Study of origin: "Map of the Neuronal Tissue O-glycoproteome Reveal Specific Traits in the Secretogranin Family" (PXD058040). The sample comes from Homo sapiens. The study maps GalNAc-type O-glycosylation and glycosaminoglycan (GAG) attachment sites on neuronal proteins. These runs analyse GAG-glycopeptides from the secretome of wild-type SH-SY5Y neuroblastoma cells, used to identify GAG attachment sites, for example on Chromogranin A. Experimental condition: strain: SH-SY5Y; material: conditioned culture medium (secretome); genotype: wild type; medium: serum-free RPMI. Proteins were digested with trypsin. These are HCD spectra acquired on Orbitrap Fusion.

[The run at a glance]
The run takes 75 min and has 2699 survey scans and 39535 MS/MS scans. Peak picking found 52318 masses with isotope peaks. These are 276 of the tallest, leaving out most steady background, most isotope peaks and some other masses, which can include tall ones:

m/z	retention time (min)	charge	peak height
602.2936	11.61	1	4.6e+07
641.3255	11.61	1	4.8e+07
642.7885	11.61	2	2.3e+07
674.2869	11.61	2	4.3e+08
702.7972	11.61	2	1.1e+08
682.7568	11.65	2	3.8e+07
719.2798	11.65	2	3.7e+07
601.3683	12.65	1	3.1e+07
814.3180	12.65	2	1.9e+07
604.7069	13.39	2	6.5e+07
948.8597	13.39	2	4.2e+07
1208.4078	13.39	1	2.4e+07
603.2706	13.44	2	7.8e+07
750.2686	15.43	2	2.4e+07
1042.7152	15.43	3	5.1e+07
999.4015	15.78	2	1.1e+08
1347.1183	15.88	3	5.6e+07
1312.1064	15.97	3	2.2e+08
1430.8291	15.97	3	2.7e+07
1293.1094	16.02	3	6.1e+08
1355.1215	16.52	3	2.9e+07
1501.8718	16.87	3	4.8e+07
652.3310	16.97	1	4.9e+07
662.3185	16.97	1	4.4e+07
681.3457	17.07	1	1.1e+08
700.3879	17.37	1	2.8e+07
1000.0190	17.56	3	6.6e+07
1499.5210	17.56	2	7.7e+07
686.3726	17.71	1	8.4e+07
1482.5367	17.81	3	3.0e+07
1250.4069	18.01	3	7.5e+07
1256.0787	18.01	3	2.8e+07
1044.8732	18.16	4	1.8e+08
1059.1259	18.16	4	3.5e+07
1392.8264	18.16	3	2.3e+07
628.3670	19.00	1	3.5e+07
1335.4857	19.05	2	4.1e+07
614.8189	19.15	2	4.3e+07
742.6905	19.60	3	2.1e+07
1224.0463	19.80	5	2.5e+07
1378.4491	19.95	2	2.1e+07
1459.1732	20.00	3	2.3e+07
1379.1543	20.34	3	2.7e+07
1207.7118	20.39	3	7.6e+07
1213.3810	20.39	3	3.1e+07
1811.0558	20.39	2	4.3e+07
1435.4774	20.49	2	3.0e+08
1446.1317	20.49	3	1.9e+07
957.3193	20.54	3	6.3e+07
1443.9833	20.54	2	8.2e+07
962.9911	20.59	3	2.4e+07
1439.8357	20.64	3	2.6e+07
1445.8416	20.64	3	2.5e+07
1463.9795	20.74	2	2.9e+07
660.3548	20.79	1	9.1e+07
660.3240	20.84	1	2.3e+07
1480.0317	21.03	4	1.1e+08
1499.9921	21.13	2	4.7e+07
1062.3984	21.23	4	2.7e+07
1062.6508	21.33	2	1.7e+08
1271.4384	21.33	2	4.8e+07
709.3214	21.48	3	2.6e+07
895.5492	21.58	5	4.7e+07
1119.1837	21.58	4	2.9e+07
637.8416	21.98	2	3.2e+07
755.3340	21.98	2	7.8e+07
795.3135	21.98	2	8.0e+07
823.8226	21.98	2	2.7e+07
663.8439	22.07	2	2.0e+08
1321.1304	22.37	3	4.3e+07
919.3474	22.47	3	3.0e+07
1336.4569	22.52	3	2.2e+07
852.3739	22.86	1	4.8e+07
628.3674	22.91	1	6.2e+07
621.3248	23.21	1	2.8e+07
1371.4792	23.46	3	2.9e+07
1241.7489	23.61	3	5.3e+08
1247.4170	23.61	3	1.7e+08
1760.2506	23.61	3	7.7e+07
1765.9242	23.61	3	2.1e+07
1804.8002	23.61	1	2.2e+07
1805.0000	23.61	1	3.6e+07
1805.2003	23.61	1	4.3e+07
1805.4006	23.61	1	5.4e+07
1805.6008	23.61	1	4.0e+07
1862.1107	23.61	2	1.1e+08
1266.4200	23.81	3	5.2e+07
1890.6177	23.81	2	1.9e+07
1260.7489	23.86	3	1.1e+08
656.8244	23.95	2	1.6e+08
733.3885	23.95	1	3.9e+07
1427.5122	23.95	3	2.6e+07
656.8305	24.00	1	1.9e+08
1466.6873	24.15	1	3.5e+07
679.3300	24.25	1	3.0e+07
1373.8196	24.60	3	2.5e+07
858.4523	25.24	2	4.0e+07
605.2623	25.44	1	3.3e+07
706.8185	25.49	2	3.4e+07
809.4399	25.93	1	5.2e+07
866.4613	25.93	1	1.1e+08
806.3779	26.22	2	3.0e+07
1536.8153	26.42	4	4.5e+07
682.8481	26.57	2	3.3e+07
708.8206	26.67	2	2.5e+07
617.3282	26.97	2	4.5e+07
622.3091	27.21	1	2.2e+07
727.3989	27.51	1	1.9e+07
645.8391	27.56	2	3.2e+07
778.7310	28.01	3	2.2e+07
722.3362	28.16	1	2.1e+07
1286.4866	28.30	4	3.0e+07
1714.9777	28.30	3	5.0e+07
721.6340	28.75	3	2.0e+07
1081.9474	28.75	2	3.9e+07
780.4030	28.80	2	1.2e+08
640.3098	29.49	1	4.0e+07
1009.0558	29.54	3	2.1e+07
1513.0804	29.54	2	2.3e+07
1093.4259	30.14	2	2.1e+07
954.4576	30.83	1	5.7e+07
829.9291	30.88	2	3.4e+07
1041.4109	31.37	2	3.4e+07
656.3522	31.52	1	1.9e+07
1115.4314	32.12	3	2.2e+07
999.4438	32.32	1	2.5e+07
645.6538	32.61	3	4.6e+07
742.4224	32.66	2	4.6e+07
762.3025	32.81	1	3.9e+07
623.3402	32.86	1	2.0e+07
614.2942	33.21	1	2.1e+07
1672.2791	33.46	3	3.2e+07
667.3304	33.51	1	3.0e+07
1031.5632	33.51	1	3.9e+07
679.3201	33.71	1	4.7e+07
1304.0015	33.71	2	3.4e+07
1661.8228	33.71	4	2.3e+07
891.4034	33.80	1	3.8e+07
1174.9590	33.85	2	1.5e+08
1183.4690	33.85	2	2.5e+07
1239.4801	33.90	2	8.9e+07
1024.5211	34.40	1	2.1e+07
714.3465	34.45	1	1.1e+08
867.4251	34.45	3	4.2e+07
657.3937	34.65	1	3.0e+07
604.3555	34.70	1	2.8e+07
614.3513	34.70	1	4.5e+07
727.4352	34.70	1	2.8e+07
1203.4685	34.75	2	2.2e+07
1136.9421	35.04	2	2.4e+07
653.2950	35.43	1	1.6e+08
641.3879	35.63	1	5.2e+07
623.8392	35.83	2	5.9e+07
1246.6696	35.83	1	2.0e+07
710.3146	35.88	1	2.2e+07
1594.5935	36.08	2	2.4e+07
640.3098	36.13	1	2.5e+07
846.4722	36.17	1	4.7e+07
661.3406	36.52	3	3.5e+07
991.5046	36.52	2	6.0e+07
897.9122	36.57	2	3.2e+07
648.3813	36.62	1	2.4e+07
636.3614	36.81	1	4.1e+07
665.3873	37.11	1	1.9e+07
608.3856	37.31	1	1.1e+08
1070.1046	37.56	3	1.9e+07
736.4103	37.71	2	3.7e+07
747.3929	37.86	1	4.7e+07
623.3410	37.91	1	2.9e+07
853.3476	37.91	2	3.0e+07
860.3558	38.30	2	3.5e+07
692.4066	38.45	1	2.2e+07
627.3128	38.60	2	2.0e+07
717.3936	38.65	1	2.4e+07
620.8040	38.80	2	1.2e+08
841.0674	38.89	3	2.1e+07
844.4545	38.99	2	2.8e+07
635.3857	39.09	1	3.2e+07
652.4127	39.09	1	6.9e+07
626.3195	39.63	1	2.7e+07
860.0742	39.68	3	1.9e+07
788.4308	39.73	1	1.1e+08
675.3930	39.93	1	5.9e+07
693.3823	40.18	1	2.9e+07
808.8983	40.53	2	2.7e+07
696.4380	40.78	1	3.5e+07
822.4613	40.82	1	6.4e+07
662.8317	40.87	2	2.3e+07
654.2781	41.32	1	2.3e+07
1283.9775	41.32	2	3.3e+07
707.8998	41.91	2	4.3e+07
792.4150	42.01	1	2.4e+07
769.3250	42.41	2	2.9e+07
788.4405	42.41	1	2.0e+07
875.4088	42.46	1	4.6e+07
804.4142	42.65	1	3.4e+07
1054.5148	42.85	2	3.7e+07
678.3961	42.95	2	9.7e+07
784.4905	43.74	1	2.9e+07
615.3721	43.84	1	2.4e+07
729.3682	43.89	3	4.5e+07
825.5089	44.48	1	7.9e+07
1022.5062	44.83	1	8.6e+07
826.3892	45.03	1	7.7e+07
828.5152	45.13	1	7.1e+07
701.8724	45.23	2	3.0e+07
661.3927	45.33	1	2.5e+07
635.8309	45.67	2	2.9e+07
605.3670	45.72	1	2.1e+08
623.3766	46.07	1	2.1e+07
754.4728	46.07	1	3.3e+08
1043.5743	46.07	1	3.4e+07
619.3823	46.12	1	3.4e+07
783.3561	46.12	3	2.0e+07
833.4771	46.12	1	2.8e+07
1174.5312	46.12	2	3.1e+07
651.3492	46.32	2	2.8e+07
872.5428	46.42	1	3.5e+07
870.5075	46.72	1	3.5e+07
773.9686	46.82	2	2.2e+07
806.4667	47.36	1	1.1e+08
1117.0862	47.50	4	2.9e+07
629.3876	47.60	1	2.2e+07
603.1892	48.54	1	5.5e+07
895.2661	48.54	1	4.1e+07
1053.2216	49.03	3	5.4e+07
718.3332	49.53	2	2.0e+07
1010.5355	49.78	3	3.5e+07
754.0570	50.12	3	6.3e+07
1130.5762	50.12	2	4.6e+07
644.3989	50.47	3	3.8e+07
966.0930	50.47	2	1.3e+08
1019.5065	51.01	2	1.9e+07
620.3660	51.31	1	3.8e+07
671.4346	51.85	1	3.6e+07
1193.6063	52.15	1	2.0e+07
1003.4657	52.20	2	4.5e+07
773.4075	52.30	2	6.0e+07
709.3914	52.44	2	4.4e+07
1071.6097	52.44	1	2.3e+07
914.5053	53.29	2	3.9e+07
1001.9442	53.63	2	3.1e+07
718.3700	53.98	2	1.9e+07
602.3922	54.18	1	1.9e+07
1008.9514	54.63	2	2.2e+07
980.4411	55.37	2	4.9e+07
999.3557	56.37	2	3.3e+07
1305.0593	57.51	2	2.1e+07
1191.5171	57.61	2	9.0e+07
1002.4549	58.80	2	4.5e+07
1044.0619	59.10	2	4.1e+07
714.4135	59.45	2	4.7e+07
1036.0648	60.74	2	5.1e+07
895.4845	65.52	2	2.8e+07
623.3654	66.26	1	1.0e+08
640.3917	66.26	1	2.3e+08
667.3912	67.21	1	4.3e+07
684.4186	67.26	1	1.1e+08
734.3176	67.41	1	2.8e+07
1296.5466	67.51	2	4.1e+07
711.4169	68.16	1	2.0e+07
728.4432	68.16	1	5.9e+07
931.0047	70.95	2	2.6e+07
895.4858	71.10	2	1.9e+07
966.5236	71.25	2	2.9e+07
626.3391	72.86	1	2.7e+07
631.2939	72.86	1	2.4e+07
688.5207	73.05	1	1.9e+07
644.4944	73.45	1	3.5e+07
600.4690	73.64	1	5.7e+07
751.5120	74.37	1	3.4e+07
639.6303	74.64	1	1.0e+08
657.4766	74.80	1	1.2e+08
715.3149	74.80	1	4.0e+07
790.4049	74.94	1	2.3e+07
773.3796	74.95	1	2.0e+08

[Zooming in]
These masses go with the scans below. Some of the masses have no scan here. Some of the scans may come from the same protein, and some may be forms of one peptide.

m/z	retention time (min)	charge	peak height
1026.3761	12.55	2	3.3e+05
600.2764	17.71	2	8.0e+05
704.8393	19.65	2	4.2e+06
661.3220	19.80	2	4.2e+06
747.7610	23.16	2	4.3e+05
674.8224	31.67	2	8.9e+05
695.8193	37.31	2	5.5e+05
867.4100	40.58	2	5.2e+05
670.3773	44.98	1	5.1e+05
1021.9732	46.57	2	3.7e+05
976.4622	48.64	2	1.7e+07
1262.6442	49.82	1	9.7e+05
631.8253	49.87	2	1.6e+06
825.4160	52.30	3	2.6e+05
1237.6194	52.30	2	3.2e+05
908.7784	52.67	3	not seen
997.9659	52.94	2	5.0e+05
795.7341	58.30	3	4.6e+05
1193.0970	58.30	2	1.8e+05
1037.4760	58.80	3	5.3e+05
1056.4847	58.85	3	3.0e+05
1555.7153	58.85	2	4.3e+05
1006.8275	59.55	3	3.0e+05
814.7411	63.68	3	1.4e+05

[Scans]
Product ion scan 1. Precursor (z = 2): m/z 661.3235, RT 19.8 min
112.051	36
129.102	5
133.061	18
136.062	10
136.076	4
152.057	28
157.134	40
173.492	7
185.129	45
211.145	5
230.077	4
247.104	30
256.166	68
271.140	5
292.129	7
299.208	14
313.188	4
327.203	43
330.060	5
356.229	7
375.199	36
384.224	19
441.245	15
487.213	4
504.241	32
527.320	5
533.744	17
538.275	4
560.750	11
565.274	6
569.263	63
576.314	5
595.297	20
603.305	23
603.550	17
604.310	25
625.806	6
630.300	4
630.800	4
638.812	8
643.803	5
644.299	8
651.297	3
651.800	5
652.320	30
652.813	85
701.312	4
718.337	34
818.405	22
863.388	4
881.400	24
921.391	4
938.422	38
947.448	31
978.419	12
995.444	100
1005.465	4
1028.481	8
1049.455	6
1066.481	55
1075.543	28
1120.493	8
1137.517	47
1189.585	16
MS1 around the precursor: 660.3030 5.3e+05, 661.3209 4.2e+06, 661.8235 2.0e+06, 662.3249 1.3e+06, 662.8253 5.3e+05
ID: ALAAGGYDVEKNN
Posterior probability: 99%
Alternative assignments: -
Peak annotations: y9 = 995.444, precursor-NH3²⁺ = 652.813, b3 = 256.166, y11²⁺ = 569.263, y10 = 1066.481, y11 = 1137.517, b2 = 185.129, b4 = 327.203, a2 = 157.134, y8 = 938.422, y3 = 375.199, y6 = 718.337, y4 = 504.241, b10 = 947.448, precursor-H2O²⁺ = 652.320, y2 = 247.104, b11 = 1075.543, b7 = 604.310, y7 = 881.400, y5 = 603.305, b9 = 818.405, b12²⁺ = 595.297, b5 = 384.224, y1 = 133.061, y10²⁺ = 533.744, b12 = 1189.585, b6 = 441.245, a4 = 299.208, y9-NH3 = 978.419, y11-NH3²⁺ = 560.750, y11-NH3 = 1120.493, a5 = 356.229, y12²⁺ = 625.806, y10-NH3 = 1049.455, a7 = 576.314, y2-NH3 = 230.077, y7-H2O = 863.388, Y immonium = 136.076, y8-NH3 = 921.391, y4-NH3 = 487.213, b11²⁺ = 538.275, internal-LAAG = 313.188

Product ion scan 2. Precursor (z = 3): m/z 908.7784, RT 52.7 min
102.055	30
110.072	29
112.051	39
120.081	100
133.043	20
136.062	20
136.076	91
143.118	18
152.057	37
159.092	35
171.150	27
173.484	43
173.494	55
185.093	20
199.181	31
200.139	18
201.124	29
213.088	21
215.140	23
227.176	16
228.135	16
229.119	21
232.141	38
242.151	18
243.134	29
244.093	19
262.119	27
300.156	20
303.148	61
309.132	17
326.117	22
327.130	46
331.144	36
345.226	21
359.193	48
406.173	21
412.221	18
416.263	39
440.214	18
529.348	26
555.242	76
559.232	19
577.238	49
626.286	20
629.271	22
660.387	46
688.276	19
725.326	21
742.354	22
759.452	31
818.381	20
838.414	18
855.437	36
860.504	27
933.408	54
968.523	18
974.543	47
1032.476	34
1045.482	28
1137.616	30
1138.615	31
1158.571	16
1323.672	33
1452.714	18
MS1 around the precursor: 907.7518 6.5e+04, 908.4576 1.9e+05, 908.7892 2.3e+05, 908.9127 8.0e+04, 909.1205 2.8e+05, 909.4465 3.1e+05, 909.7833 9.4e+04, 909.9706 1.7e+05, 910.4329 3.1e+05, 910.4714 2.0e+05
ID: LIADAWNAIPDNLDAVVDLQGGGHSY
Posterior probability: 90%
Alternative assignments: -
Peak annotations: Y immonium = 136.076, internal-PDNLD = 555.242, y9 = 933.408, y6 = 577.238, internal-PDN = 327.130, b8 = 855.437, W immonium = 159.092, y10 = 1032.476, a2 = 199.181, H immonium = 110.072, y3 = 406.173, y8 = 818.381, internal-IAD = 300.156, y6-H2O = 559.232, y7-NH3 = 688.276, b8-NH3 = 838.414, internal-IPDN = 440.214, b9 = 968.523, internal-GGGH = 309.132, b2 = 227.176

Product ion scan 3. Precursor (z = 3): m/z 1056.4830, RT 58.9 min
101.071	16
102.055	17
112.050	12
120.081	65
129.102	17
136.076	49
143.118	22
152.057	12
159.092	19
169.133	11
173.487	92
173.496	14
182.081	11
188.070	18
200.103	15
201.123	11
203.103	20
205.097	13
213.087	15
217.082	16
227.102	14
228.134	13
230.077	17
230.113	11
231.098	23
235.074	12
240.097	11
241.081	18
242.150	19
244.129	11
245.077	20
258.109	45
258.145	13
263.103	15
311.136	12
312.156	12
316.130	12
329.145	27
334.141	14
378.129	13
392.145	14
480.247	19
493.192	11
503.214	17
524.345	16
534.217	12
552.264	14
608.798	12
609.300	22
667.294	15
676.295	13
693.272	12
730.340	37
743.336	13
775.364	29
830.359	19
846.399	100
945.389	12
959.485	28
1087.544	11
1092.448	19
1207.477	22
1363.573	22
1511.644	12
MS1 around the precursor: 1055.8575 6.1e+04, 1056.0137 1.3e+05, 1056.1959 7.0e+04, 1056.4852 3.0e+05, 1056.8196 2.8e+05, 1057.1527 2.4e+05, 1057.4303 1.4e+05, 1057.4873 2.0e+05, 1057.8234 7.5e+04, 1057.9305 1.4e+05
ID: [+57.0215]-LPGYTDAALQEAQEIFGVDFDYDEFEK
Posterior probability: 35%
Alternative assignments: -
Peak annotations: b8 = 846.399, F immonium = 120.081, Y immonium = 136.076, internal-DAA = 258.109, b7 = 775.364, b9 = 959.485, internal-QEA = 329.145, y9 = 1207.477, a1 = 143.118, y11 = 1363.573, y6 = 830.359, y8 = 1092.448, E immonium = 102.055, y1-H2O = 129.102, Q immonium = 101.071, y5 = 667.294, internal-DEF = 392.145, y4 = 552.264, y2-H2O = 258.145, internal-DFD = 378.129, internal-QEA-H2O = 311.136, internal-PGYTD = 534.217, y7 = 945.389, b10 = 1087.544

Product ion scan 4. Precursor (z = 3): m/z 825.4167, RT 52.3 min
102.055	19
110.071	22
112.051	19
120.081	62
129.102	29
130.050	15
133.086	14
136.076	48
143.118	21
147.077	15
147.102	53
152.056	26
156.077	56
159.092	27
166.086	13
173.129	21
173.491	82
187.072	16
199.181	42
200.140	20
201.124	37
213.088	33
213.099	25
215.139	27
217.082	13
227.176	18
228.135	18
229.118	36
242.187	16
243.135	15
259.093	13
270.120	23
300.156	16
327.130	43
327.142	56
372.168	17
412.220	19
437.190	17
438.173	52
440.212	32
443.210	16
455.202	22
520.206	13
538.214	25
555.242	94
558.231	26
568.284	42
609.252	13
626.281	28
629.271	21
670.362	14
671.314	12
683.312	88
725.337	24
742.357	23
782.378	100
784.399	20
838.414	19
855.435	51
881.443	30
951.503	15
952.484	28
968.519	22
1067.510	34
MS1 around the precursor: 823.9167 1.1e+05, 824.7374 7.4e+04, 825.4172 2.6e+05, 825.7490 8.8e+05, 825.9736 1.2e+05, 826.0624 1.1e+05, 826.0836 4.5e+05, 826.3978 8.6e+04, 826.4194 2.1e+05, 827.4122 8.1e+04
Against scan 2, this peptide measures about 250.09 Da lighter. Recurring here: scan 2's b2, b8 and b9. Shifted by that mass: scan 2's y8 to 568.284 (y6 here), y9 to 683.312 (y7 here), y10 to 782.378 (y8 here).
ID: LIADAWNAIPDNLDAVVDLQGGGH
Posterior probability: 99%
Alternative assignments: -
Peak annotations: y8 = 782.378, internal-PDNLD = 555.242, y7 = 683.312, y4 = 327.142, y1 = 156.077, y5-NH3 = 438.173, b8 = 855.435, internal-PDN = 327.130, a2 = 199.181, y6 = 568.284, internal-LD-CO = 201.124, internal-LD = 229.118, y11 = 1067.510, internal-PD = 213.088, internal-IPDN = 440.212, y9 = 881.443, internal-PDNLDA = 626.281, y10 = 952.484, W immonium = 159.092, y2 = 213.099, y3 = 270.120, b9 = 968.519, H immonium = 110.071, y5 = 455.202, internal-NL-CO = 200.140, b7 = 784.399, b8-NH3 = 838.414, b2 = 227.176, internal-NL = 228.135, internal-AWN = 372.168, internal-AD = 187.072, internal-IAD = 300.156, b9-NH3 = 951.503, b6 = 670.362

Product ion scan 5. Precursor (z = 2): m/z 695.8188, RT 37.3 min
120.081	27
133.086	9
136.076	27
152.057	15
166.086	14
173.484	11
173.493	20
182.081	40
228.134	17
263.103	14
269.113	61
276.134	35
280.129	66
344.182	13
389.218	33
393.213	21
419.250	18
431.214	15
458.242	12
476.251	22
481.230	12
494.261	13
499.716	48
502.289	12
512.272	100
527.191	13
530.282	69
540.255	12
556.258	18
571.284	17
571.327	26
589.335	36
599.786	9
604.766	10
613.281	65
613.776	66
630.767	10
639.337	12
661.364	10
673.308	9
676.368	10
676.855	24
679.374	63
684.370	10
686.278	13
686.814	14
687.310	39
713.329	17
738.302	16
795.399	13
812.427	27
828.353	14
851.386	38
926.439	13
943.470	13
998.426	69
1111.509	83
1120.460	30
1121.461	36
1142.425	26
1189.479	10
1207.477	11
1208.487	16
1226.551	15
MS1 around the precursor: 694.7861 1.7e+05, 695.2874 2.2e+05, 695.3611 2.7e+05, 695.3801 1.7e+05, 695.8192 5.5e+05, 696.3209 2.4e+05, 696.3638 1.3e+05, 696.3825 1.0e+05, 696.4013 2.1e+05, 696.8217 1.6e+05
ID: IHDGEADIM[+15.9949]INF
Posterior probability: 70%
Alternative assignments: -
Peak annotations: b10 = 1111.509, b9 = 998.426, y2 = 280.129, b11²⁺ = 613.281, b9²⁺ = 499.716, precursor-NH3²⁺ = 687.310, b8 = 851.386, y5-CH4SO = 589.335, F immonium = 120.081, y4-CH4SO = 476.251, y3 = 393.213, b10²⁺ = 556.258, b7 = 738.302, y1 = 166.086, y2-NH3 = 263.103, precursor-H2O²⁺ = 686.814, y4 = 540.255, y11-NH3²⁺ = 630.767, b11-NH3²⁺ = 604.766

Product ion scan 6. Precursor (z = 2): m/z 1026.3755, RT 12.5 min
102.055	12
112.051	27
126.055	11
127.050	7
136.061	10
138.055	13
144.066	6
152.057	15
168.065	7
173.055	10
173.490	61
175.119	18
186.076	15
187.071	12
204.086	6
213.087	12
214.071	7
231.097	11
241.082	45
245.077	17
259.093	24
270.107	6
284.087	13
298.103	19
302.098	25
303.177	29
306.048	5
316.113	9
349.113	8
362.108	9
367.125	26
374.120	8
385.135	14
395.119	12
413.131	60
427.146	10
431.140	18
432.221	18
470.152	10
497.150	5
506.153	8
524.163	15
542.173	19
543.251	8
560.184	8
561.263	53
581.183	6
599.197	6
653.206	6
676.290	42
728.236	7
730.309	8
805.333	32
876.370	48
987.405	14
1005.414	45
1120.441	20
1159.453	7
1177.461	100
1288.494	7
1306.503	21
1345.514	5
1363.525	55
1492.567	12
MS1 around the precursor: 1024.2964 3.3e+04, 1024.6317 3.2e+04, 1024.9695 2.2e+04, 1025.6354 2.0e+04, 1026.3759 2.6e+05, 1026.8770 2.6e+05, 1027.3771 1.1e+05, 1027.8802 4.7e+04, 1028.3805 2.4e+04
ID: EEGDEEGEGDEAEDEEQR
Posterior probability: 99%
Alternative assignments: -
Peak annotations: y10 = 1177.461, b4-H2O = 413.131, y12 = 1363.525, y4 = 561.263, y7 = 876.370, b2-H2O = 241.082, y8 = 1005.414, y5 = 676.290, y6 = 805.333, y2 = 303.177, internal-EGD = 302.098, b2 = 259.093, y11 = 1306.503, y9 = 1120.441, b3-H2O = 298.103, b5-H2O = 542.173, y1 = 175.119, y3 = 432.221, b4 = 431.140, internal-DE = 245.077, y8-H2O = 987.405, internal-EGD-H2O = 284.087, a1 = 102.055, y13 = 1492.567, internal-EG = 187.071, a2 = 231.097, internal-GD = 173.055, b3 = 316.113, internal-DEE = 374.120, y4-H2O = 543.251, b5 = 560.184, y10-H2O = 1159.453, y11-H2O = 1288.494, b7-H2O = 728.236, y12-H2O = 1345.514

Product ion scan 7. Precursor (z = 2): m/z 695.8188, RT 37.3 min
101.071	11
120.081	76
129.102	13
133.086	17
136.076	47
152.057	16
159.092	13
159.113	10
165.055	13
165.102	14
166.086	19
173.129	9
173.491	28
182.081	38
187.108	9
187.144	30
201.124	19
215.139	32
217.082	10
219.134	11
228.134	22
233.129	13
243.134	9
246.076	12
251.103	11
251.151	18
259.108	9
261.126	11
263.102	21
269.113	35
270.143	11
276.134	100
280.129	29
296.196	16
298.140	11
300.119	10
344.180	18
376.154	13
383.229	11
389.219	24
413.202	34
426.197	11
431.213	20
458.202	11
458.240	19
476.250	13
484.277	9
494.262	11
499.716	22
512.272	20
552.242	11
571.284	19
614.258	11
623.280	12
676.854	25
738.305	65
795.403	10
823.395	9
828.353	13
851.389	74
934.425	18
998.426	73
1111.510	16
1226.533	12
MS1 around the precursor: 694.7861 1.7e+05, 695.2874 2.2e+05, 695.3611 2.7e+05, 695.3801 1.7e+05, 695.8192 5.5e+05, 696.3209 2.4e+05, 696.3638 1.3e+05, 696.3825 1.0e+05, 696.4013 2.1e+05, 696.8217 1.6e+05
ID: IHDGEADIM[+15.9949]INF
Posterior probability: 99%
Alternative assignments: -
Peak annotations: F immonium = 120.081, b8 = 851.389, b9 = 998.426, b7 = 738.305, y2 = 280.129, b9²⁺ = 499.716, y2-NH3 = 263.102, y1 = 166.086, b2 = 251.151, b9-CH4SO = 934.425, b10 = 1111.510, internal-DIM[+15.9949] = 376.154, y4-CH4SO = 476.250, b6 = 623.280, b8²⁺ = 426.197, b5 = 552.242, a8 = 823.395

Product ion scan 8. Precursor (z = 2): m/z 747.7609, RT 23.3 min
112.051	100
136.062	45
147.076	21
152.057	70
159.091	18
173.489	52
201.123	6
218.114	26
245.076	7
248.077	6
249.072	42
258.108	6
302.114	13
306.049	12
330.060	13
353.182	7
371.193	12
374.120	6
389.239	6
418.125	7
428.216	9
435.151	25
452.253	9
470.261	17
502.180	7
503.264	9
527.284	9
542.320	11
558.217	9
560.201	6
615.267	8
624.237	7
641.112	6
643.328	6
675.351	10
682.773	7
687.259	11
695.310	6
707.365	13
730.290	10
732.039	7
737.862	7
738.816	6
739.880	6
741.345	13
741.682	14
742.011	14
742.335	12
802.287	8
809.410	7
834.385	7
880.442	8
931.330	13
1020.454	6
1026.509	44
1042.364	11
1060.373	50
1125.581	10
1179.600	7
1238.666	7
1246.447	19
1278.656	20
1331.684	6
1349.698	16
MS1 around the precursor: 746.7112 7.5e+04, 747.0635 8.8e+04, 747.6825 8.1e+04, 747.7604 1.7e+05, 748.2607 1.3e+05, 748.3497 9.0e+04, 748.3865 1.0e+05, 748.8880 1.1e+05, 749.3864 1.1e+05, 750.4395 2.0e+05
ID: EQGDGAEDEEWDD
Posterior probability: 99%
Alternative assignments: -
Peak annotations: b10 = 1060.373, y2 = 249.072, y3 = 435.151, b11 = 1246.447, W immonium = 159.091, b9 = 931.330, b10-H2O = 1042.364, b7 = 687.259, b6 = 558.217, b8 = 802.287, b2 = 258.108, internal-DEEW = 560.201, internal-EDE = 374.120

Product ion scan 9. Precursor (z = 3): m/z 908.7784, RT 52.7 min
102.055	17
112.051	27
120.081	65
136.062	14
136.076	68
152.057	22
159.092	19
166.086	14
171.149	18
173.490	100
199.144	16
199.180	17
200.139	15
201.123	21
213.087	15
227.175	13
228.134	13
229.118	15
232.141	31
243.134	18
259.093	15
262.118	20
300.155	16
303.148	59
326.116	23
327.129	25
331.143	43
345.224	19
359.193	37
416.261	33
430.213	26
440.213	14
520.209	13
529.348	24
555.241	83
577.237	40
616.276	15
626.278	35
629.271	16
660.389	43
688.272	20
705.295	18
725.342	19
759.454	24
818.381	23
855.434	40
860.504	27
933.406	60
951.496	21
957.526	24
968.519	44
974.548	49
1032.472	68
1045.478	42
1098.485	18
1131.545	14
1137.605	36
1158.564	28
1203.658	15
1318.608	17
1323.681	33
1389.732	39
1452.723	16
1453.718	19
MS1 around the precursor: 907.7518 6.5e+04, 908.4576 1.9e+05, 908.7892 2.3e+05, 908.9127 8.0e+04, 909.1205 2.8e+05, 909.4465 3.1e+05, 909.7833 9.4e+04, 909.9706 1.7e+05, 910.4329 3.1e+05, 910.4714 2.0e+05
Same precursor as scan 2 and at about the same time. Recurring here: that scan's b2, b8, b9, y6, y8, y9 and y10.
ID: LIADAWNAIPDNLDAVVDLQGGGHSY
Posterior probability: 90%
Alternative assignments: -
Peak annotations: internal-PDNLD = 555.241, Y immonium = 136.076, y10 = 1032.472, y9 = 933.406, b9 = 968.519, y6 = 577.237, b8 = 855.434, b13-H2O = 1389.732, internal-PDNLDA = 626.278, internal-PDN = 327.129, y8 = 818.381, b9-NH3 = 951.496, y7-NH3 = 688.272, W immonium = 159.092, y7 = 705.295, a2 = 199.180, internal-IAD = 300.155, internal-IPDN = 440.213, y11 = 1131.545, y5 = 520.209, b2 = 227.175

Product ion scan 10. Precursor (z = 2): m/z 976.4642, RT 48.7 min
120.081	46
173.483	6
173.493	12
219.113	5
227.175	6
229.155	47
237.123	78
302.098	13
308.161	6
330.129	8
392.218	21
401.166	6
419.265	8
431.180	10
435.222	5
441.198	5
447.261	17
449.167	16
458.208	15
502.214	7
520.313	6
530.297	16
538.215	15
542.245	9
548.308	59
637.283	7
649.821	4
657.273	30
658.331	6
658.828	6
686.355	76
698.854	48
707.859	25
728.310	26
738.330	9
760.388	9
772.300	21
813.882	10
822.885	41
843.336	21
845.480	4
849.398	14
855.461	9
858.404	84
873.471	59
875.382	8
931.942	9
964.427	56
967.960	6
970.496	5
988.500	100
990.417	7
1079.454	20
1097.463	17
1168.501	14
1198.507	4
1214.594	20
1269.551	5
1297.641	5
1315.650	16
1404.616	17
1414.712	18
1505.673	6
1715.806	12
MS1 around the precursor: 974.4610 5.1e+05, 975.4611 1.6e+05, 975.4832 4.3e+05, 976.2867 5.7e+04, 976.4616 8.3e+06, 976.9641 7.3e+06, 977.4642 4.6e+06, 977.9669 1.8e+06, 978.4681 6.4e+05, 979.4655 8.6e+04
ID: IIGYTPDLDPETVDDAFA
Posterior probability: 99%
Alternative assignments: -
Peak annotations: b9 = 988.500, y2 = 237.123, b5 = 548.308, b8 = 873.471, y9 = 964.427, F immonium = 120.081, internal-PETVDD = 657.273, b11 = 1214.594, y10 = 1079.454, b13 = 1414.712, y13 = 1404.616, b4 = 447.261, internal-DDAF = 449.167, b12 = 1315.650, b5-H2O = 530.297, y5 = 538.215, internal-DDA = 302.098, b16 = 1715.806, internal-TVDD = 431.180, internal-PETVD = 542.245, b7 = 760.388, b8-H2O = 855.461, y7 = 738.330, a4 = 419.265, internal-VDD = 330.129, y6 = 637.283, a5 = 520.313, y3 = 308.161, internal-VDDA = 401.166, y14 = 1505.673, b2 = 227.175, b12-H2O = 1297.641, b9-H2O = 970.496, internal-IGYT = 435.222, internal-PDLD = 441.198, y2-H2O = 219.113, a8 = 845.480

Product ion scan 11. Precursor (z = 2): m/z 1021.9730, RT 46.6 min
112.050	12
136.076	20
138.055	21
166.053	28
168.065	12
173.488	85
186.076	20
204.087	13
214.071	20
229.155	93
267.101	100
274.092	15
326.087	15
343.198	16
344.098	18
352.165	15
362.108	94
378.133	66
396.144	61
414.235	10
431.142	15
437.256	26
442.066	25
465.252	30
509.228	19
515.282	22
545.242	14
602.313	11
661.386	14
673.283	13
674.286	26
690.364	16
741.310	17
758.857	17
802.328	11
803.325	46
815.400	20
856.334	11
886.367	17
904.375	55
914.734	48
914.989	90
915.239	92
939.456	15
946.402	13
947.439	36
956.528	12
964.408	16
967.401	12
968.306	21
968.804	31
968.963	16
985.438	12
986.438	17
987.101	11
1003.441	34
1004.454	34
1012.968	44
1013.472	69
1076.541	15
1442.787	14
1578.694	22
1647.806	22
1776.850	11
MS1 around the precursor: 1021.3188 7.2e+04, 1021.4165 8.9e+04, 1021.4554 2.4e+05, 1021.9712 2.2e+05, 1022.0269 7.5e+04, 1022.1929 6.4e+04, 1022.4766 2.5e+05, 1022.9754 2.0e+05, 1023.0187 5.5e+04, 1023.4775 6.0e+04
ID: FFGLPQTGDLDQNTIETM[+15.9949]
Posterior probability: 90%
Alternative assignments: -
Peak annotations: y2 = 267.101, precursor-H2O²⁺ M+1 = 1013.472, y3-H2O = 378.133, y3 = 396.144, precursor-H2O²⁺ = 1012.968, b4 = 465.252, y1 = 166.053, a4 = 437.256, y14 = 1578.694, b15 = 1647.806, y4 = 509.228, b6 = 690.364, b10 = 1076.541, b3 = 352.165, y8 = 967.401, b16 = 1776.850

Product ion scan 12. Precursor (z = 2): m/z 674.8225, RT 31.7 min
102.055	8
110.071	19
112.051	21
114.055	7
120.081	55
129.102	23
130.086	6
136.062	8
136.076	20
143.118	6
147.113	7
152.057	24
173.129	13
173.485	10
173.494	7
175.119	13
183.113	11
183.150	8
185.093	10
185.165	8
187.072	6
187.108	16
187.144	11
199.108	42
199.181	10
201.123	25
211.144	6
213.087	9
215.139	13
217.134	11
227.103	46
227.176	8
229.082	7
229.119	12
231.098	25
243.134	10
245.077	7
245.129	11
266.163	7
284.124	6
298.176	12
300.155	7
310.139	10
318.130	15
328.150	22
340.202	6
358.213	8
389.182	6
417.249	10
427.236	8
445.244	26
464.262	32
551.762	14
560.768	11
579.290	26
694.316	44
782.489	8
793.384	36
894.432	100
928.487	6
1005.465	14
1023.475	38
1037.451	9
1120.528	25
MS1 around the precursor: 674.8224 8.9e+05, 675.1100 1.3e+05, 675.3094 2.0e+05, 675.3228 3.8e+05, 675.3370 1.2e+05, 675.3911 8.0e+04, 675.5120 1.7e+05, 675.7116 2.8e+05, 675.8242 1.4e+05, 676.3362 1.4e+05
ID: LDPETVDDAFAR
Posterior probability: 99%
Alternative assignments: -
Peak annotations: y8 = 894.432, F immonium = 120.081, internal-PE = 227.103, y6 = 694.316, internal-PE-CO = 199.108, y9 = 1023.475, y7 = 793.384, y4 = 464.262, y5 = 579.290, y10 = 1120.528, a2 = 201.123, internal-ET = 231.098, internal-PET = 328.150, y9-H2O = 1005.465, y10-H2O²⁺ = 551.762, y1 = 175.119, b2 = 229.119, a3 = 298.176, y10²⁺ = 560.768, internal-DP-CO = 185.093, internal-PET-H2O = 310.139, internal-DP = 213.087, E immonium = 102.055, internal-DA = 187.072

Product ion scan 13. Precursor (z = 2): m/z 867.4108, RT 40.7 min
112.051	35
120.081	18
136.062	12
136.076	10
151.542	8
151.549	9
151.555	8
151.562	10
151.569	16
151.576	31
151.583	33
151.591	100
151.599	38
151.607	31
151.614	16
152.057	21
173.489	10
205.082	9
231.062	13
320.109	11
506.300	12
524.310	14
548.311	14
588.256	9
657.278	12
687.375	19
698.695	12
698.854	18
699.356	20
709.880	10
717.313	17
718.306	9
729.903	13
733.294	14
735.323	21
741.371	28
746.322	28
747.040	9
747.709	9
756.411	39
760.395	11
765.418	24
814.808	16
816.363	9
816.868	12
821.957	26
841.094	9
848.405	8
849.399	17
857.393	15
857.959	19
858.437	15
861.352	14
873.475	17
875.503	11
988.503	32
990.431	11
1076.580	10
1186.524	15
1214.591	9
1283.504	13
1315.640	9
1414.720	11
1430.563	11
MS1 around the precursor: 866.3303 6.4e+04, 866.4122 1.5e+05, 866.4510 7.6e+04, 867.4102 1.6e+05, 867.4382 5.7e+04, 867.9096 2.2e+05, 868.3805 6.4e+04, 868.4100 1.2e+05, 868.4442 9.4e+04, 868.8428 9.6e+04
Against scan 10, the neutral mass is about 218.11 Da lighter. The peaks in common include that scan's b5, b7, b8, b9, b11, b12 and b13. Shifted by that mass: scan 10's y5 to 320.109 (y3 here), y9 to 746.322 (y7 here), y10 to 861.352 (y8 here), y13 to 1186.524 (y11 here).
ID: IIGYTPDLDPETVDDA
Posterior probability: 99%
Alternative assignments: -
Peak annotations: b9 = 988.503, y7 = 746.322, b8 = 873.475, y11 = 1186.524, y8 = 861.352, b5 = 548.311, b7 = 760.395, y3 = 320.109, b13 = 1414.720, Y immonium = 136.076, y2 = 205.082, b11 = 1214.591, b12 = 1315.640

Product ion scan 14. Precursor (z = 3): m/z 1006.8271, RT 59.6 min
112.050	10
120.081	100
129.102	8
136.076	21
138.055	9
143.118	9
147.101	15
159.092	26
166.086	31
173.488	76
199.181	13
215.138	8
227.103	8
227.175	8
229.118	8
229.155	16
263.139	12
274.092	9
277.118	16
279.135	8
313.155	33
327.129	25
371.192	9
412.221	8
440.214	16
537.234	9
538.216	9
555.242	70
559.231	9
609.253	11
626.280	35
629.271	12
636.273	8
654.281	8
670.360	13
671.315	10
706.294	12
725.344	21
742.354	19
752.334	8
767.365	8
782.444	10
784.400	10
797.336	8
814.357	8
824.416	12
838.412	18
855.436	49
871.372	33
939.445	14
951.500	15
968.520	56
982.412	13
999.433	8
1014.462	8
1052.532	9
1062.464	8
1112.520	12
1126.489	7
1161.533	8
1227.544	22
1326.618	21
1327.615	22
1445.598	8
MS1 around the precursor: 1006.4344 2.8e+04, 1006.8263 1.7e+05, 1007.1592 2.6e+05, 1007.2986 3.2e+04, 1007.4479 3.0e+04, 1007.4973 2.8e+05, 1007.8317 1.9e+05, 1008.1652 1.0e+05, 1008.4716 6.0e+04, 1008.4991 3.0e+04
Compared with scan 2, this peptide measures about 294.15 Da heavier. Recurring here: that scan's b2, b8 and b9. Moved by the same mass: that scan's y6 to 871.372 (y8 here), y8 to 1112.520 (y10 here), y9 to 1227.544 (y11 here), y10 to 1326.618 (y12 here).
ID: LIADAWNAIPDNLDAVVDLQGGGHSYFF
Posterior probability: 90%
Alternative assignments: -
Peak annotations: F immonium = 120.081, internal-PDNLD = 555.242, b9 = 968.520, b8 = 855.436, internal-PDNLDA = 626.280, y2 = 313.155, y8 = 871.372, y1 = 166.086, W immonium = 159.092, internal-PDN = 327.129, y11 = 1227.544, y12 M+1 = 1327.615, Y immonium = 136.076, y12 = 1326.618, b8-NH3 = 838.412, internal-IPDN = 440.214, b9-NH3 = 951.500, a2 = 199.181, b6 = 670.360, y9-NH3 = 982.412, y10 = 1112.520, b7 = 784.400, internal-IADA = 371.192, internal-LD = 229.118, b2 = 227.175, y7 = 814.357, y9 = 999.433

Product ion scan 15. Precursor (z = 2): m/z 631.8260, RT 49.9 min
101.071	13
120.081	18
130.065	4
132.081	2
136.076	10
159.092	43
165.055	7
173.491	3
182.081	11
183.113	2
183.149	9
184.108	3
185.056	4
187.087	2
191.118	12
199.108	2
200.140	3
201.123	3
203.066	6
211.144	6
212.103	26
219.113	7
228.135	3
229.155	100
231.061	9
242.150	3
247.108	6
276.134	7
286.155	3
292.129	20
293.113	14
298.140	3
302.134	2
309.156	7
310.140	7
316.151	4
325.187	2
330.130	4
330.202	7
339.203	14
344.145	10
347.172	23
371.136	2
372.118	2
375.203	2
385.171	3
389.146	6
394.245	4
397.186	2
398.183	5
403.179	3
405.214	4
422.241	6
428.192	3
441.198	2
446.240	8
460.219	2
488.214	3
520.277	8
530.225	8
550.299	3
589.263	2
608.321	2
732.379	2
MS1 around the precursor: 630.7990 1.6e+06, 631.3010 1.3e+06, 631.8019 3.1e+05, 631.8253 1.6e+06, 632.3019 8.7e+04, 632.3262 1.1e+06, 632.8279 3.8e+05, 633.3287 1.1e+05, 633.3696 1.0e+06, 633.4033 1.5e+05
ID: AFQVWSDVTPL
Posterior probability: 98%
Alternative assignments: -
Peak annotations: y2 = 229.155, W immonium = 159.092, b3 = 347.172, F immonium = 120.081, Q immonium = 101.071, a2 = 191.118, b4 = 446.240, y3 = 330.202, internal-FQ = 276.134, b2 = 219.113, internal-SD = 203.066, internal-WSD = 389.146, y2-H2O = 211.144, internal-SD-H2O = 185.056, internal-DVT = 316.151, internal-VWSD = 488.214, internal-VT = 201.123, internal-QV-CO = 200.140, internal-VW = 286.155, internal-DVT-H2O = 298.140, internal-QV = 228.135, internal-VT-H2O = 183.113, internal-FQV = 375.203, internal-SDV = 302.134, internal-TP = 199.108, internal-WSD-H2O = 371.136

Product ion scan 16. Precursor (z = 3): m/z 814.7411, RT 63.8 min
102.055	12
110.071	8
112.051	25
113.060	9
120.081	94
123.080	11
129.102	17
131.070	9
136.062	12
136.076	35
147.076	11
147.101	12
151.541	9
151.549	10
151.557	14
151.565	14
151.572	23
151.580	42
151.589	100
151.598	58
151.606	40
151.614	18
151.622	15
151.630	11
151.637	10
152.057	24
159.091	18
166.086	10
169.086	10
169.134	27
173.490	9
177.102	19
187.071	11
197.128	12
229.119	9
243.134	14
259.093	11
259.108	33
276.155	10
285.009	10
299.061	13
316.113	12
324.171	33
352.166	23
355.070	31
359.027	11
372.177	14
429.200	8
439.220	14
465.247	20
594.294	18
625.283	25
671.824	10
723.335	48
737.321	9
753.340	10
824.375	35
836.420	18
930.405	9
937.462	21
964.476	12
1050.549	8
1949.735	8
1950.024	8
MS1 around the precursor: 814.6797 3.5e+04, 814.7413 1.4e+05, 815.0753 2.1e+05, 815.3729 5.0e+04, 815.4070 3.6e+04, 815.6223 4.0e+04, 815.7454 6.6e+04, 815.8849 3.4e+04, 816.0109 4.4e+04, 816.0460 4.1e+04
ID: [+57.0215]-FFLEEIQLGEELLAQGEYEK
Posterior probability: 75%
Alternative assignments: -
Peak annotations: F immonium = 120.081, b5 = 723.335, y7 = 824.375, Y immonium = 136.076, a2 = 324.171, y5 = 625.283, b2 = 352.166, y8 = 937.462, b3 = 465.247, a1 = 177.102, b6 = 836.420, b4 = 594.294, y1-H2O = 129.102, y3 = 439.220, internal-LEE = 372.177, internal-GEE = 316.113, E immonium = 102.055, b7 = 964.476, y6 = 753.340, y2 = 276.155, internal-LGEE = 429.200, y9 = 1050.549

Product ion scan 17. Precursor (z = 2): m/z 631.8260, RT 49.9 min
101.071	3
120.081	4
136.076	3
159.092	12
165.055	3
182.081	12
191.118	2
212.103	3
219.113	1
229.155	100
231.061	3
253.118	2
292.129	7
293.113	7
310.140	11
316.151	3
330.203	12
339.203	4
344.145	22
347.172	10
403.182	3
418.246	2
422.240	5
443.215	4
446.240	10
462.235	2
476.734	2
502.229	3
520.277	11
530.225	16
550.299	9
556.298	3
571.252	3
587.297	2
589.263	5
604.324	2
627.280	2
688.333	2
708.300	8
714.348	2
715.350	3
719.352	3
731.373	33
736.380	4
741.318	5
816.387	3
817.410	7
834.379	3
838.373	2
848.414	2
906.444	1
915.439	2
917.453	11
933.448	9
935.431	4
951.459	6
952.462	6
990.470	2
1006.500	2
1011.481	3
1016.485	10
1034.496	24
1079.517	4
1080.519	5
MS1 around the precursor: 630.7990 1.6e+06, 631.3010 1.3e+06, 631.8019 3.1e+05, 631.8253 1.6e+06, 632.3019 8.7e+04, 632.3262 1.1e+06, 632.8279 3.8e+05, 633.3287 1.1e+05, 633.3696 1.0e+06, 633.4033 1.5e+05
The same precursor as scan 15 and at about the same time. The peaks in common include that scan's b2, b3, b4, y2 and y3.
ID: AFQVWSDVTPL
Posterior probability: 99%
Alternative assignments: -
Peak annotations: y2 = 229.155, b9 = 1034.496, y3 = 330.203, W immonium = 159.092, b9-H2O = 1016.485, b3 = 347.172, b4 = 446.240, b8 = 933.448, y7 = 817.410, F immonium = 120.081, b6 = 719.352, internal-DVT = 316.151, b7 = 834.379, Q immonium = 101.071, internal-SDVT = 403.182, a2 = 191.118, a9 = 1006.500, a4 = 418.246, b8-H2O = 915.439, b2 = 219.113

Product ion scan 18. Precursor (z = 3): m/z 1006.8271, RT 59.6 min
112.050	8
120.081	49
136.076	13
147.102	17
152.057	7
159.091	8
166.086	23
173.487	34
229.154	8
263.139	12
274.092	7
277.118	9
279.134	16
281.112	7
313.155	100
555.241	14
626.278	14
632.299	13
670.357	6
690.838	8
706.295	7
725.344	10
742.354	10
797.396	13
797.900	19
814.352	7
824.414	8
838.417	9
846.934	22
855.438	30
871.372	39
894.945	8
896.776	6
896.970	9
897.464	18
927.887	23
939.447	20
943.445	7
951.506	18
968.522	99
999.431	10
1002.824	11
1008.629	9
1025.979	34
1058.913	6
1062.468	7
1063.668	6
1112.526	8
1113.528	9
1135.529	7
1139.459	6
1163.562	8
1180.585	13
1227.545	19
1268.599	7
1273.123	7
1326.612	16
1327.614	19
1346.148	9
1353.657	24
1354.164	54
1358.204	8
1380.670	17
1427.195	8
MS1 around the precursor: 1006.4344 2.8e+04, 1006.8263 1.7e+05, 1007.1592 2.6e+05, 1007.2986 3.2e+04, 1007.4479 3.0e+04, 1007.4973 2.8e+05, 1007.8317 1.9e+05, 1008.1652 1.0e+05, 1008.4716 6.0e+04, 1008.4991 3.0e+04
Same precursor as scan 14 and at about the same time. The peaks in common include that scan's y1, y2, y7, y8, y9, y10, y11 and y12.
ID: LIADAWNAIPDNLDAVVDLQGGGHSYFF
Posterior probability: 90%
Alternative assignments: -
Peak annotations: y2 = 313.155, b9 = 968.522, b26²⁺ M+1 = 1354.164, F immonium = 120.081, y8 = 871.372, y19²⁺ = 1025.979, b8 = 855.438, b26²⁺ = 1353.657, y1 = 166.086, y12 M+1 = 1327.614, y11 = 1227.545, y12 = 1326.612, internal-PDNLD = 555.241, internal-PDNLDA = 626.278, Y immonium = 136.076, y9 = 999.431, y10 M+1 = 1113.528, b8-NH3 = 838.417, y10 = 1112.526, W immonium = 159.091, b27²⁺ = 1427.195, y7 = 814.352, b6 = 670.357

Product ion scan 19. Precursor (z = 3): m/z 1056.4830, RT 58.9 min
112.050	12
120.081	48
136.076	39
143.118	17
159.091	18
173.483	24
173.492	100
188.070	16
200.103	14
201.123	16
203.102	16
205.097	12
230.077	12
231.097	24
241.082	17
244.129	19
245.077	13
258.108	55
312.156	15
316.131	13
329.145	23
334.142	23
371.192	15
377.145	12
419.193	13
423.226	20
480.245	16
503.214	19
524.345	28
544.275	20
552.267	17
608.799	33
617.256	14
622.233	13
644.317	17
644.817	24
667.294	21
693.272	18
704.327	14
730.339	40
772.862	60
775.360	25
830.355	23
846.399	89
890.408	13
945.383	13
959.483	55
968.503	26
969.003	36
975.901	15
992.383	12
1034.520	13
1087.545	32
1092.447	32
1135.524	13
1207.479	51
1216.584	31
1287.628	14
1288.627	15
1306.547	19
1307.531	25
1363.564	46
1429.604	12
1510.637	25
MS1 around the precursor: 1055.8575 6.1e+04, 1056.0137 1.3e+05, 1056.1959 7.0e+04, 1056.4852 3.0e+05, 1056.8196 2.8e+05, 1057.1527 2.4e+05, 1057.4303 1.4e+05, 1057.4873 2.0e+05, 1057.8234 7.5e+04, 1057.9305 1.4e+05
ID: [+57.0215]-LPGYTDAALQEAQEIFGVDFDYDEFEK
Posterior probability: 45%
Alternative assignments: LPGYTD[+57.0215]AALQEAQEIFGVDFDYDEFEK, 10%
Peak annotations (top candidate): b8 = 846.399, b9 = 959.483, internal-DAA = 258.108, y9 = 1207.479, F immonium = 120.081, y11 = 1363.564, Y immonium = 136.076, b10 = 1087.545, y8 = 1092.447, b11 = 1216.584, y12 = 1510.637, b7 = 775.360, internal-QEA = 329.145, y6 = 830.355, y5 = 667.294, y3 = 423.226, y10 = 1306.547, y4 = 552.267, a1 = 143.118, internal-LQE = 371.192, b12 M+1 = 1288.627, b6 = 704.327, b12 = 1287.628, y7 = 945.383, internal-PGYT = 419.193

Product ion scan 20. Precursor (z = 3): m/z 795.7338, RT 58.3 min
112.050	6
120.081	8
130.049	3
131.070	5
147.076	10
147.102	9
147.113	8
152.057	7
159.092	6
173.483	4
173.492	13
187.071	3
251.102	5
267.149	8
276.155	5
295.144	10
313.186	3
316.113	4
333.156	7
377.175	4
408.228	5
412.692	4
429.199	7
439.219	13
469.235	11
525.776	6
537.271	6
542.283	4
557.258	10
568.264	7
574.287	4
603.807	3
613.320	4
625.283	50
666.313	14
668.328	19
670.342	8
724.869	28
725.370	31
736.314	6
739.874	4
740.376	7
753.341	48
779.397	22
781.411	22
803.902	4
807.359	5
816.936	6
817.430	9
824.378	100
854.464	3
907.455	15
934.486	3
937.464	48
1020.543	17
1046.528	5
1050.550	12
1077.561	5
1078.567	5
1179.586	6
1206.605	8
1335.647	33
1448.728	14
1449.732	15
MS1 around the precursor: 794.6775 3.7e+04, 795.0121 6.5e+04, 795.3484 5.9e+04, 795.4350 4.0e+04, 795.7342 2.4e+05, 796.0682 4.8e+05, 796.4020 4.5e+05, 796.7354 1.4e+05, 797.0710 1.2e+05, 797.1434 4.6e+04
ID: FFLEEIQLGEELLAQGEYEK
Posterior probability: 99%
Alternative assignments: -
Peak annotations: y7 = 824.378, y5 = 625.283, y6 = 753.341, y8 = 937.464, b11 = 1335.647, b6 = 779.397, b8 = 1020.543, b7 = 907.455, b12 M+1 = 1449.732, b5 = 666.313, b12 = 1448.728, y3 = 439.219, y9 = 1050.550, y8²⁺ = 469.235, b2 = 295.144, y1 = 147.113, F immonium = 120.081, a2 = 267.149, b10 = 1206.605, y4 = 568.264, internal-LGEE = 429.199, y10 = 1179.586, y6-NH3 = 736.314, y9²⁺ = 525.776, b4 = 537.271, y7-NH3 = 807.359, b9 M+1 = 1078.567, b9 = 1077.561, b3 = 408.228, y2 = 276.155, y7²⁺ = 412.692, y13²⁺ = 739.874, y14²⁺ = 803.902, y6²⁺ = 377.175, internal-GEE = 316.113, internal-LAQ = 313.186, internal-GE = 187.071

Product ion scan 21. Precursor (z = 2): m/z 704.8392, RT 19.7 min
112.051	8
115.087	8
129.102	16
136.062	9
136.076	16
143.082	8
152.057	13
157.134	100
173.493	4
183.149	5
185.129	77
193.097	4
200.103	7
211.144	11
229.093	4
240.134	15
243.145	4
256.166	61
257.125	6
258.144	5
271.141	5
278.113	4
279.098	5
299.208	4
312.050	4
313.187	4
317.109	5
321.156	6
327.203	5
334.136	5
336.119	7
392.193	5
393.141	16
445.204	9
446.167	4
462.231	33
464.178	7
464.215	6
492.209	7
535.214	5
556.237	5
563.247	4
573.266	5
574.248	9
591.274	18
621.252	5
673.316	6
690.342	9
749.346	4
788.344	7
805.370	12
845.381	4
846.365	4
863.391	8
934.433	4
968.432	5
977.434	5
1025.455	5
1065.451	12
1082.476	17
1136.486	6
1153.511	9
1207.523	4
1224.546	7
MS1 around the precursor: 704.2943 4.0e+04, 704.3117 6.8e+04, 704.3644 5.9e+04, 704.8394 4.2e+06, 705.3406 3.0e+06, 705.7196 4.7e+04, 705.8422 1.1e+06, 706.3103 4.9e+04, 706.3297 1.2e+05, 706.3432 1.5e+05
Compared with scan 1, the neutral mass is about 87.03 Da heavier. Shared peaks include that scan's b2, b3 and b4. Moved by the same mass: scan 1's y2 to 334.136 (y3 here), y3 to 462.231 (y4 here), y4 to 591.274 (y5 here), y5 to 690.342 (y6 here), y6 to 805.370 (y7 here).
ID: ALAAGGYDVEKNNS
Posterior probability: 99%
Alternative assignments: -
Peak annotations: a2 = 157.134, b2 = 185.129, b3 = 256.166, y4 = 462.231, y5 = 591.274, y10 = 1082.476, internal-GGYD = 393.141, Y immonium = 136.076, internal-EK-H2O = 240.134, y7 = 805.370, y10-NH3 = 1065.451, y11 = 1153.511, y4-NH3 = 445.204, y6 = 690.342, y5-NH3 = 574.248, internal-AA = 143.082, internal-AA-CO = 115.087, internal-GYD = 336.119, y12 = 1224.546, y7-NH3 = 788.344, internal-AAG = 200.103, y11-NH3 = 1136.486, y6-NH3 = 673.316, internal-AAGG = 257.125, b4 = 327.203, y5-H2O = 573.266, internal-YD = 279.098, y9 = 1025.455, y3-NH3 = 317.109, internal-EK = 258.144, y8 = 968.432, y3 = 334.136, y12-NH3 = 1207.523, internal-KN = 243.145, internal-NN = 229.093, a4 = 299.208, internal-LAAG = 313.187, internal-GGY = 278.113

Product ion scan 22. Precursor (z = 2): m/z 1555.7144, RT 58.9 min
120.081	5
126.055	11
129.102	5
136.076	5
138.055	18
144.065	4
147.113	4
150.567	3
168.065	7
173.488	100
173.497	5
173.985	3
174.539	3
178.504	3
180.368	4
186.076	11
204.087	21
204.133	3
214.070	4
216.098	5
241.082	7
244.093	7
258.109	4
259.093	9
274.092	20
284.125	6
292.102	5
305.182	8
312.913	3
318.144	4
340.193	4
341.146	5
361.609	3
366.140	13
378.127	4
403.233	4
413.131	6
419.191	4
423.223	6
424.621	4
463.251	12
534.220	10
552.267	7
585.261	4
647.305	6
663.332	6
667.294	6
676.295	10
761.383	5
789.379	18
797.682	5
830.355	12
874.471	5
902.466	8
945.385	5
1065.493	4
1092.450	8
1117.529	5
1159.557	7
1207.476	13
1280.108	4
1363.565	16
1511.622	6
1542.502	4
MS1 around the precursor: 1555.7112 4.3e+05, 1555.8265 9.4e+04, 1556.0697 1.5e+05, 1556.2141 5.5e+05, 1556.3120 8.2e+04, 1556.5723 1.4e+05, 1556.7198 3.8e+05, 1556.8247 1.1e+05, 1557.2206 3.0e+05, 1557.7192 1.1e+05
ID: LPGYTDAALQEAQEIFGVDFDYDEFEK
Posterior probability: 99%
Alternative assignments: -
Peak annotations: b8 = 789.379, y11 = 1363.565, y9 = 1207.476, y6 = 830.355, internal-PGYTD = 534.220, b9 = 902.466, y8 = 1092.450, y4 = 552.267, b11 = 1159.557, y5 = 667.294, y3 = 423.223, b6 = 647.305, a8 = 761.383, y1-H2O = 129.102, Y immonium = 136.076, F immonium = 120.081, y7 = 945.385, a9 = 874.471, internal-PGYT = 419.191, internal-DAA = 258.109, internal-PGY = 318.144, y1 = 147.113, internal-DFD = 378.127

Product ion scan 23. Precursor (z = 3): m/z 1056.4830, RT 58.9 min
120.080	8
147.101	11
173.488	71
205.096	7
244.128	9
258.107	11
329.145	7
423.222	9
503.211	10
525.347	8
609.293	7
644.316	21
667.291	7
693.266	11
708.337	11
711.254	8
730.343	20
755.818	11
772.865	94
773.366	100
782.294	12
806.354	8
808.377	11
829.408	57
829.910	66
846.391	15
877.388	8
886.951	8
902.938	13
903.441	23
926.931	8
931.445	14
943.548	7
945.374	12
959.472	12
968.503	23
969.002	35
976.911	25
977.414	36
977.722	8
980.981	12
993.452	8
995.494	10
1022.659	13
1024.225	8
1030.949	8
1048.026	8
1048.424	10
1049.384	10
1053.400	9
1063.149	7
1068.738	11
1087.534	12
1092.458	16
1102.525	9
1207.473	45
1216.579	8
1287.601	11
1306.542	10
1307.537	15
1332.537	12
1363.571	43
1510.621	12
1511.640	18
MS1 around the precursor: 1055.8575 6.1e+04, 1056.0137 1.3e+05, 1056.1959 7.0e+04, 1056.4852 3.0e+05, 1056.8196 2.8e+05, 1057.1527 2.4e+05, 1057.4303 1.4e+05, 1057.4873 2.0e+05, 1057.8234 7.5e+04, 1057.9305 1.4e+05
ID: [+57.0215]-LPGYTDAALQEAQEIFGVDFDYDEFEK
Posterior probability: 45%
Alternative assignments: LPGYTD[+57.0215]AALQEAQEIFGVDFDYDEFEK, 25%
Peak annotations (top candidate): y9 = 1207.473, y11 = 1363.571, y8 = 1092.458, y10 M+1 = 1307.537, b8 = 846.391, b10 = 1087.534, b9 = 959.472, y7 = 945.374, y12 = 1510.621, b12 = 1287.601, y12²⁺ = 755.818, y10 = 1306.542, y3 = 423.222, F immonium = 120.080, b11 = 1216.579, y5 = 667.291

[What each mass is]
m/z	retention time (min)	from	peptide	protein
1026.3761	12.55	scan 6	EEGDEEGEGDEAEDEEQR	SUPT6H
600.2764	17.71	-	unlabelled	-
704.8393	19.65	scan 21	ALAAGGYDVEKNNS	H1-5
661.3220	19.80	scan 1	ALAAGGYDVEKNN	H1-5
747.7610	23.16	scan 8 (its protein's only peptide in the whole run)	EQGDGAEDEEWDD	ARPIN (rests on one peptide)
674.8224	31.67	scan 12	LDPETVDDAFAR	MMP2
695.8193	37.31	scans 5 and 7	IHDGEADIM[+15.9949]INF	MMP2
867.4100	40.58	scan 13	IIGYTPDLDPETVDDA	MMP2
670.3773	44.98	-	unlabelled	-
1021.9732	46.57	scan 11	FFGLPQTGDLDQNTIETM[+15.9949]	MMP2
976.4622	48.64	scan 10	IIGYTPDLDPETVDDAFA	MMP2
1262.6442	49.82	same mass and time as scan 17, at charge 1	AFQVWSDVTPL	MMP2
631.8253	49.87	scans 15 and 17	AFQVWSDVTPL	MMP2
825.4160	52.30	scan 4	LIADAWNAIPDNLDAVVDLQGGGH	MMP2
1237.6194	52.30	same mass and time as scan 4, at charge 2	LIADAWNAIPDNLDAVVDLQGGGH	MMP2
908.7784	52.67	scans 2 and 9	LIADAWNAIPDNLDAVVDLQGGGHSY	MMP2
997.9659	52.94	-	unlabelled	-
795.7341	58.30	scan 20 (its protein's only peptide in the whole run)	FFLEEIQLGEELLAQGEYEK	TOMM20 (rests on one peptide)
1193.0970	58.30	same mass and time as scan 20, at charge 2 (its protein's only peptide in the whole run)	FFLEEIQLGEELLAQGEYEK	TOMM20 (rests on one peptide)
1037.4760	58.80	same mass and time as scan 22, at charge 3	LPGYTDAALQEAQEIFGVDFDYDEFEK	SUPT6H
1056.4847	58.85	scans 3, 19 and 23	[+57.0215]-LPGYTDAALQEAQEIFGVDFDYDEFEK (only a guess)	SUPT6H, if the peptide is right
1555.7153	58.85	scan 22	LPGYTDAALQEAQEIFGVDFDYDEFEK	SUPT6H
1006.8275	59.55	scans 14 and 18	LIADAWNAIPDNLDAVVDLQGGGHSYFF	MMP2
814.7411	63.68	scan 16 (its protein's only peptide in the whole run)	[+57.0215]-FFLEEIQLGEELLAQGEYEK (uncertain)	TOMM20, if the peptide is right (rests on one peptide)

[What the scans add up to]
- Scans 1 and 21: 2 peptides of Histone H1.5 (H1-5, P16401). These scans cover residues 68-81 of its 226 residues.
- Scans 2, 4, 7, 9, 10, 11, 12, 13, 14, 15, 17 and 18: 9 peptides of 72 kDa type IV collagenase (MMP2, P08253). These scans cover residues 80-97, 128-157, 162-173 and 605-632 of its 660 residues. Scan 5 may belong here too.
- Scans 6 and 22: 2 peptides of Transcription elongation factor SPT6 (SUPT6H, Q7KZ85). These scans cover residues 202-228 and 494-511 of its 1726 residues. Scans 3, 19 and 23 may belong here too.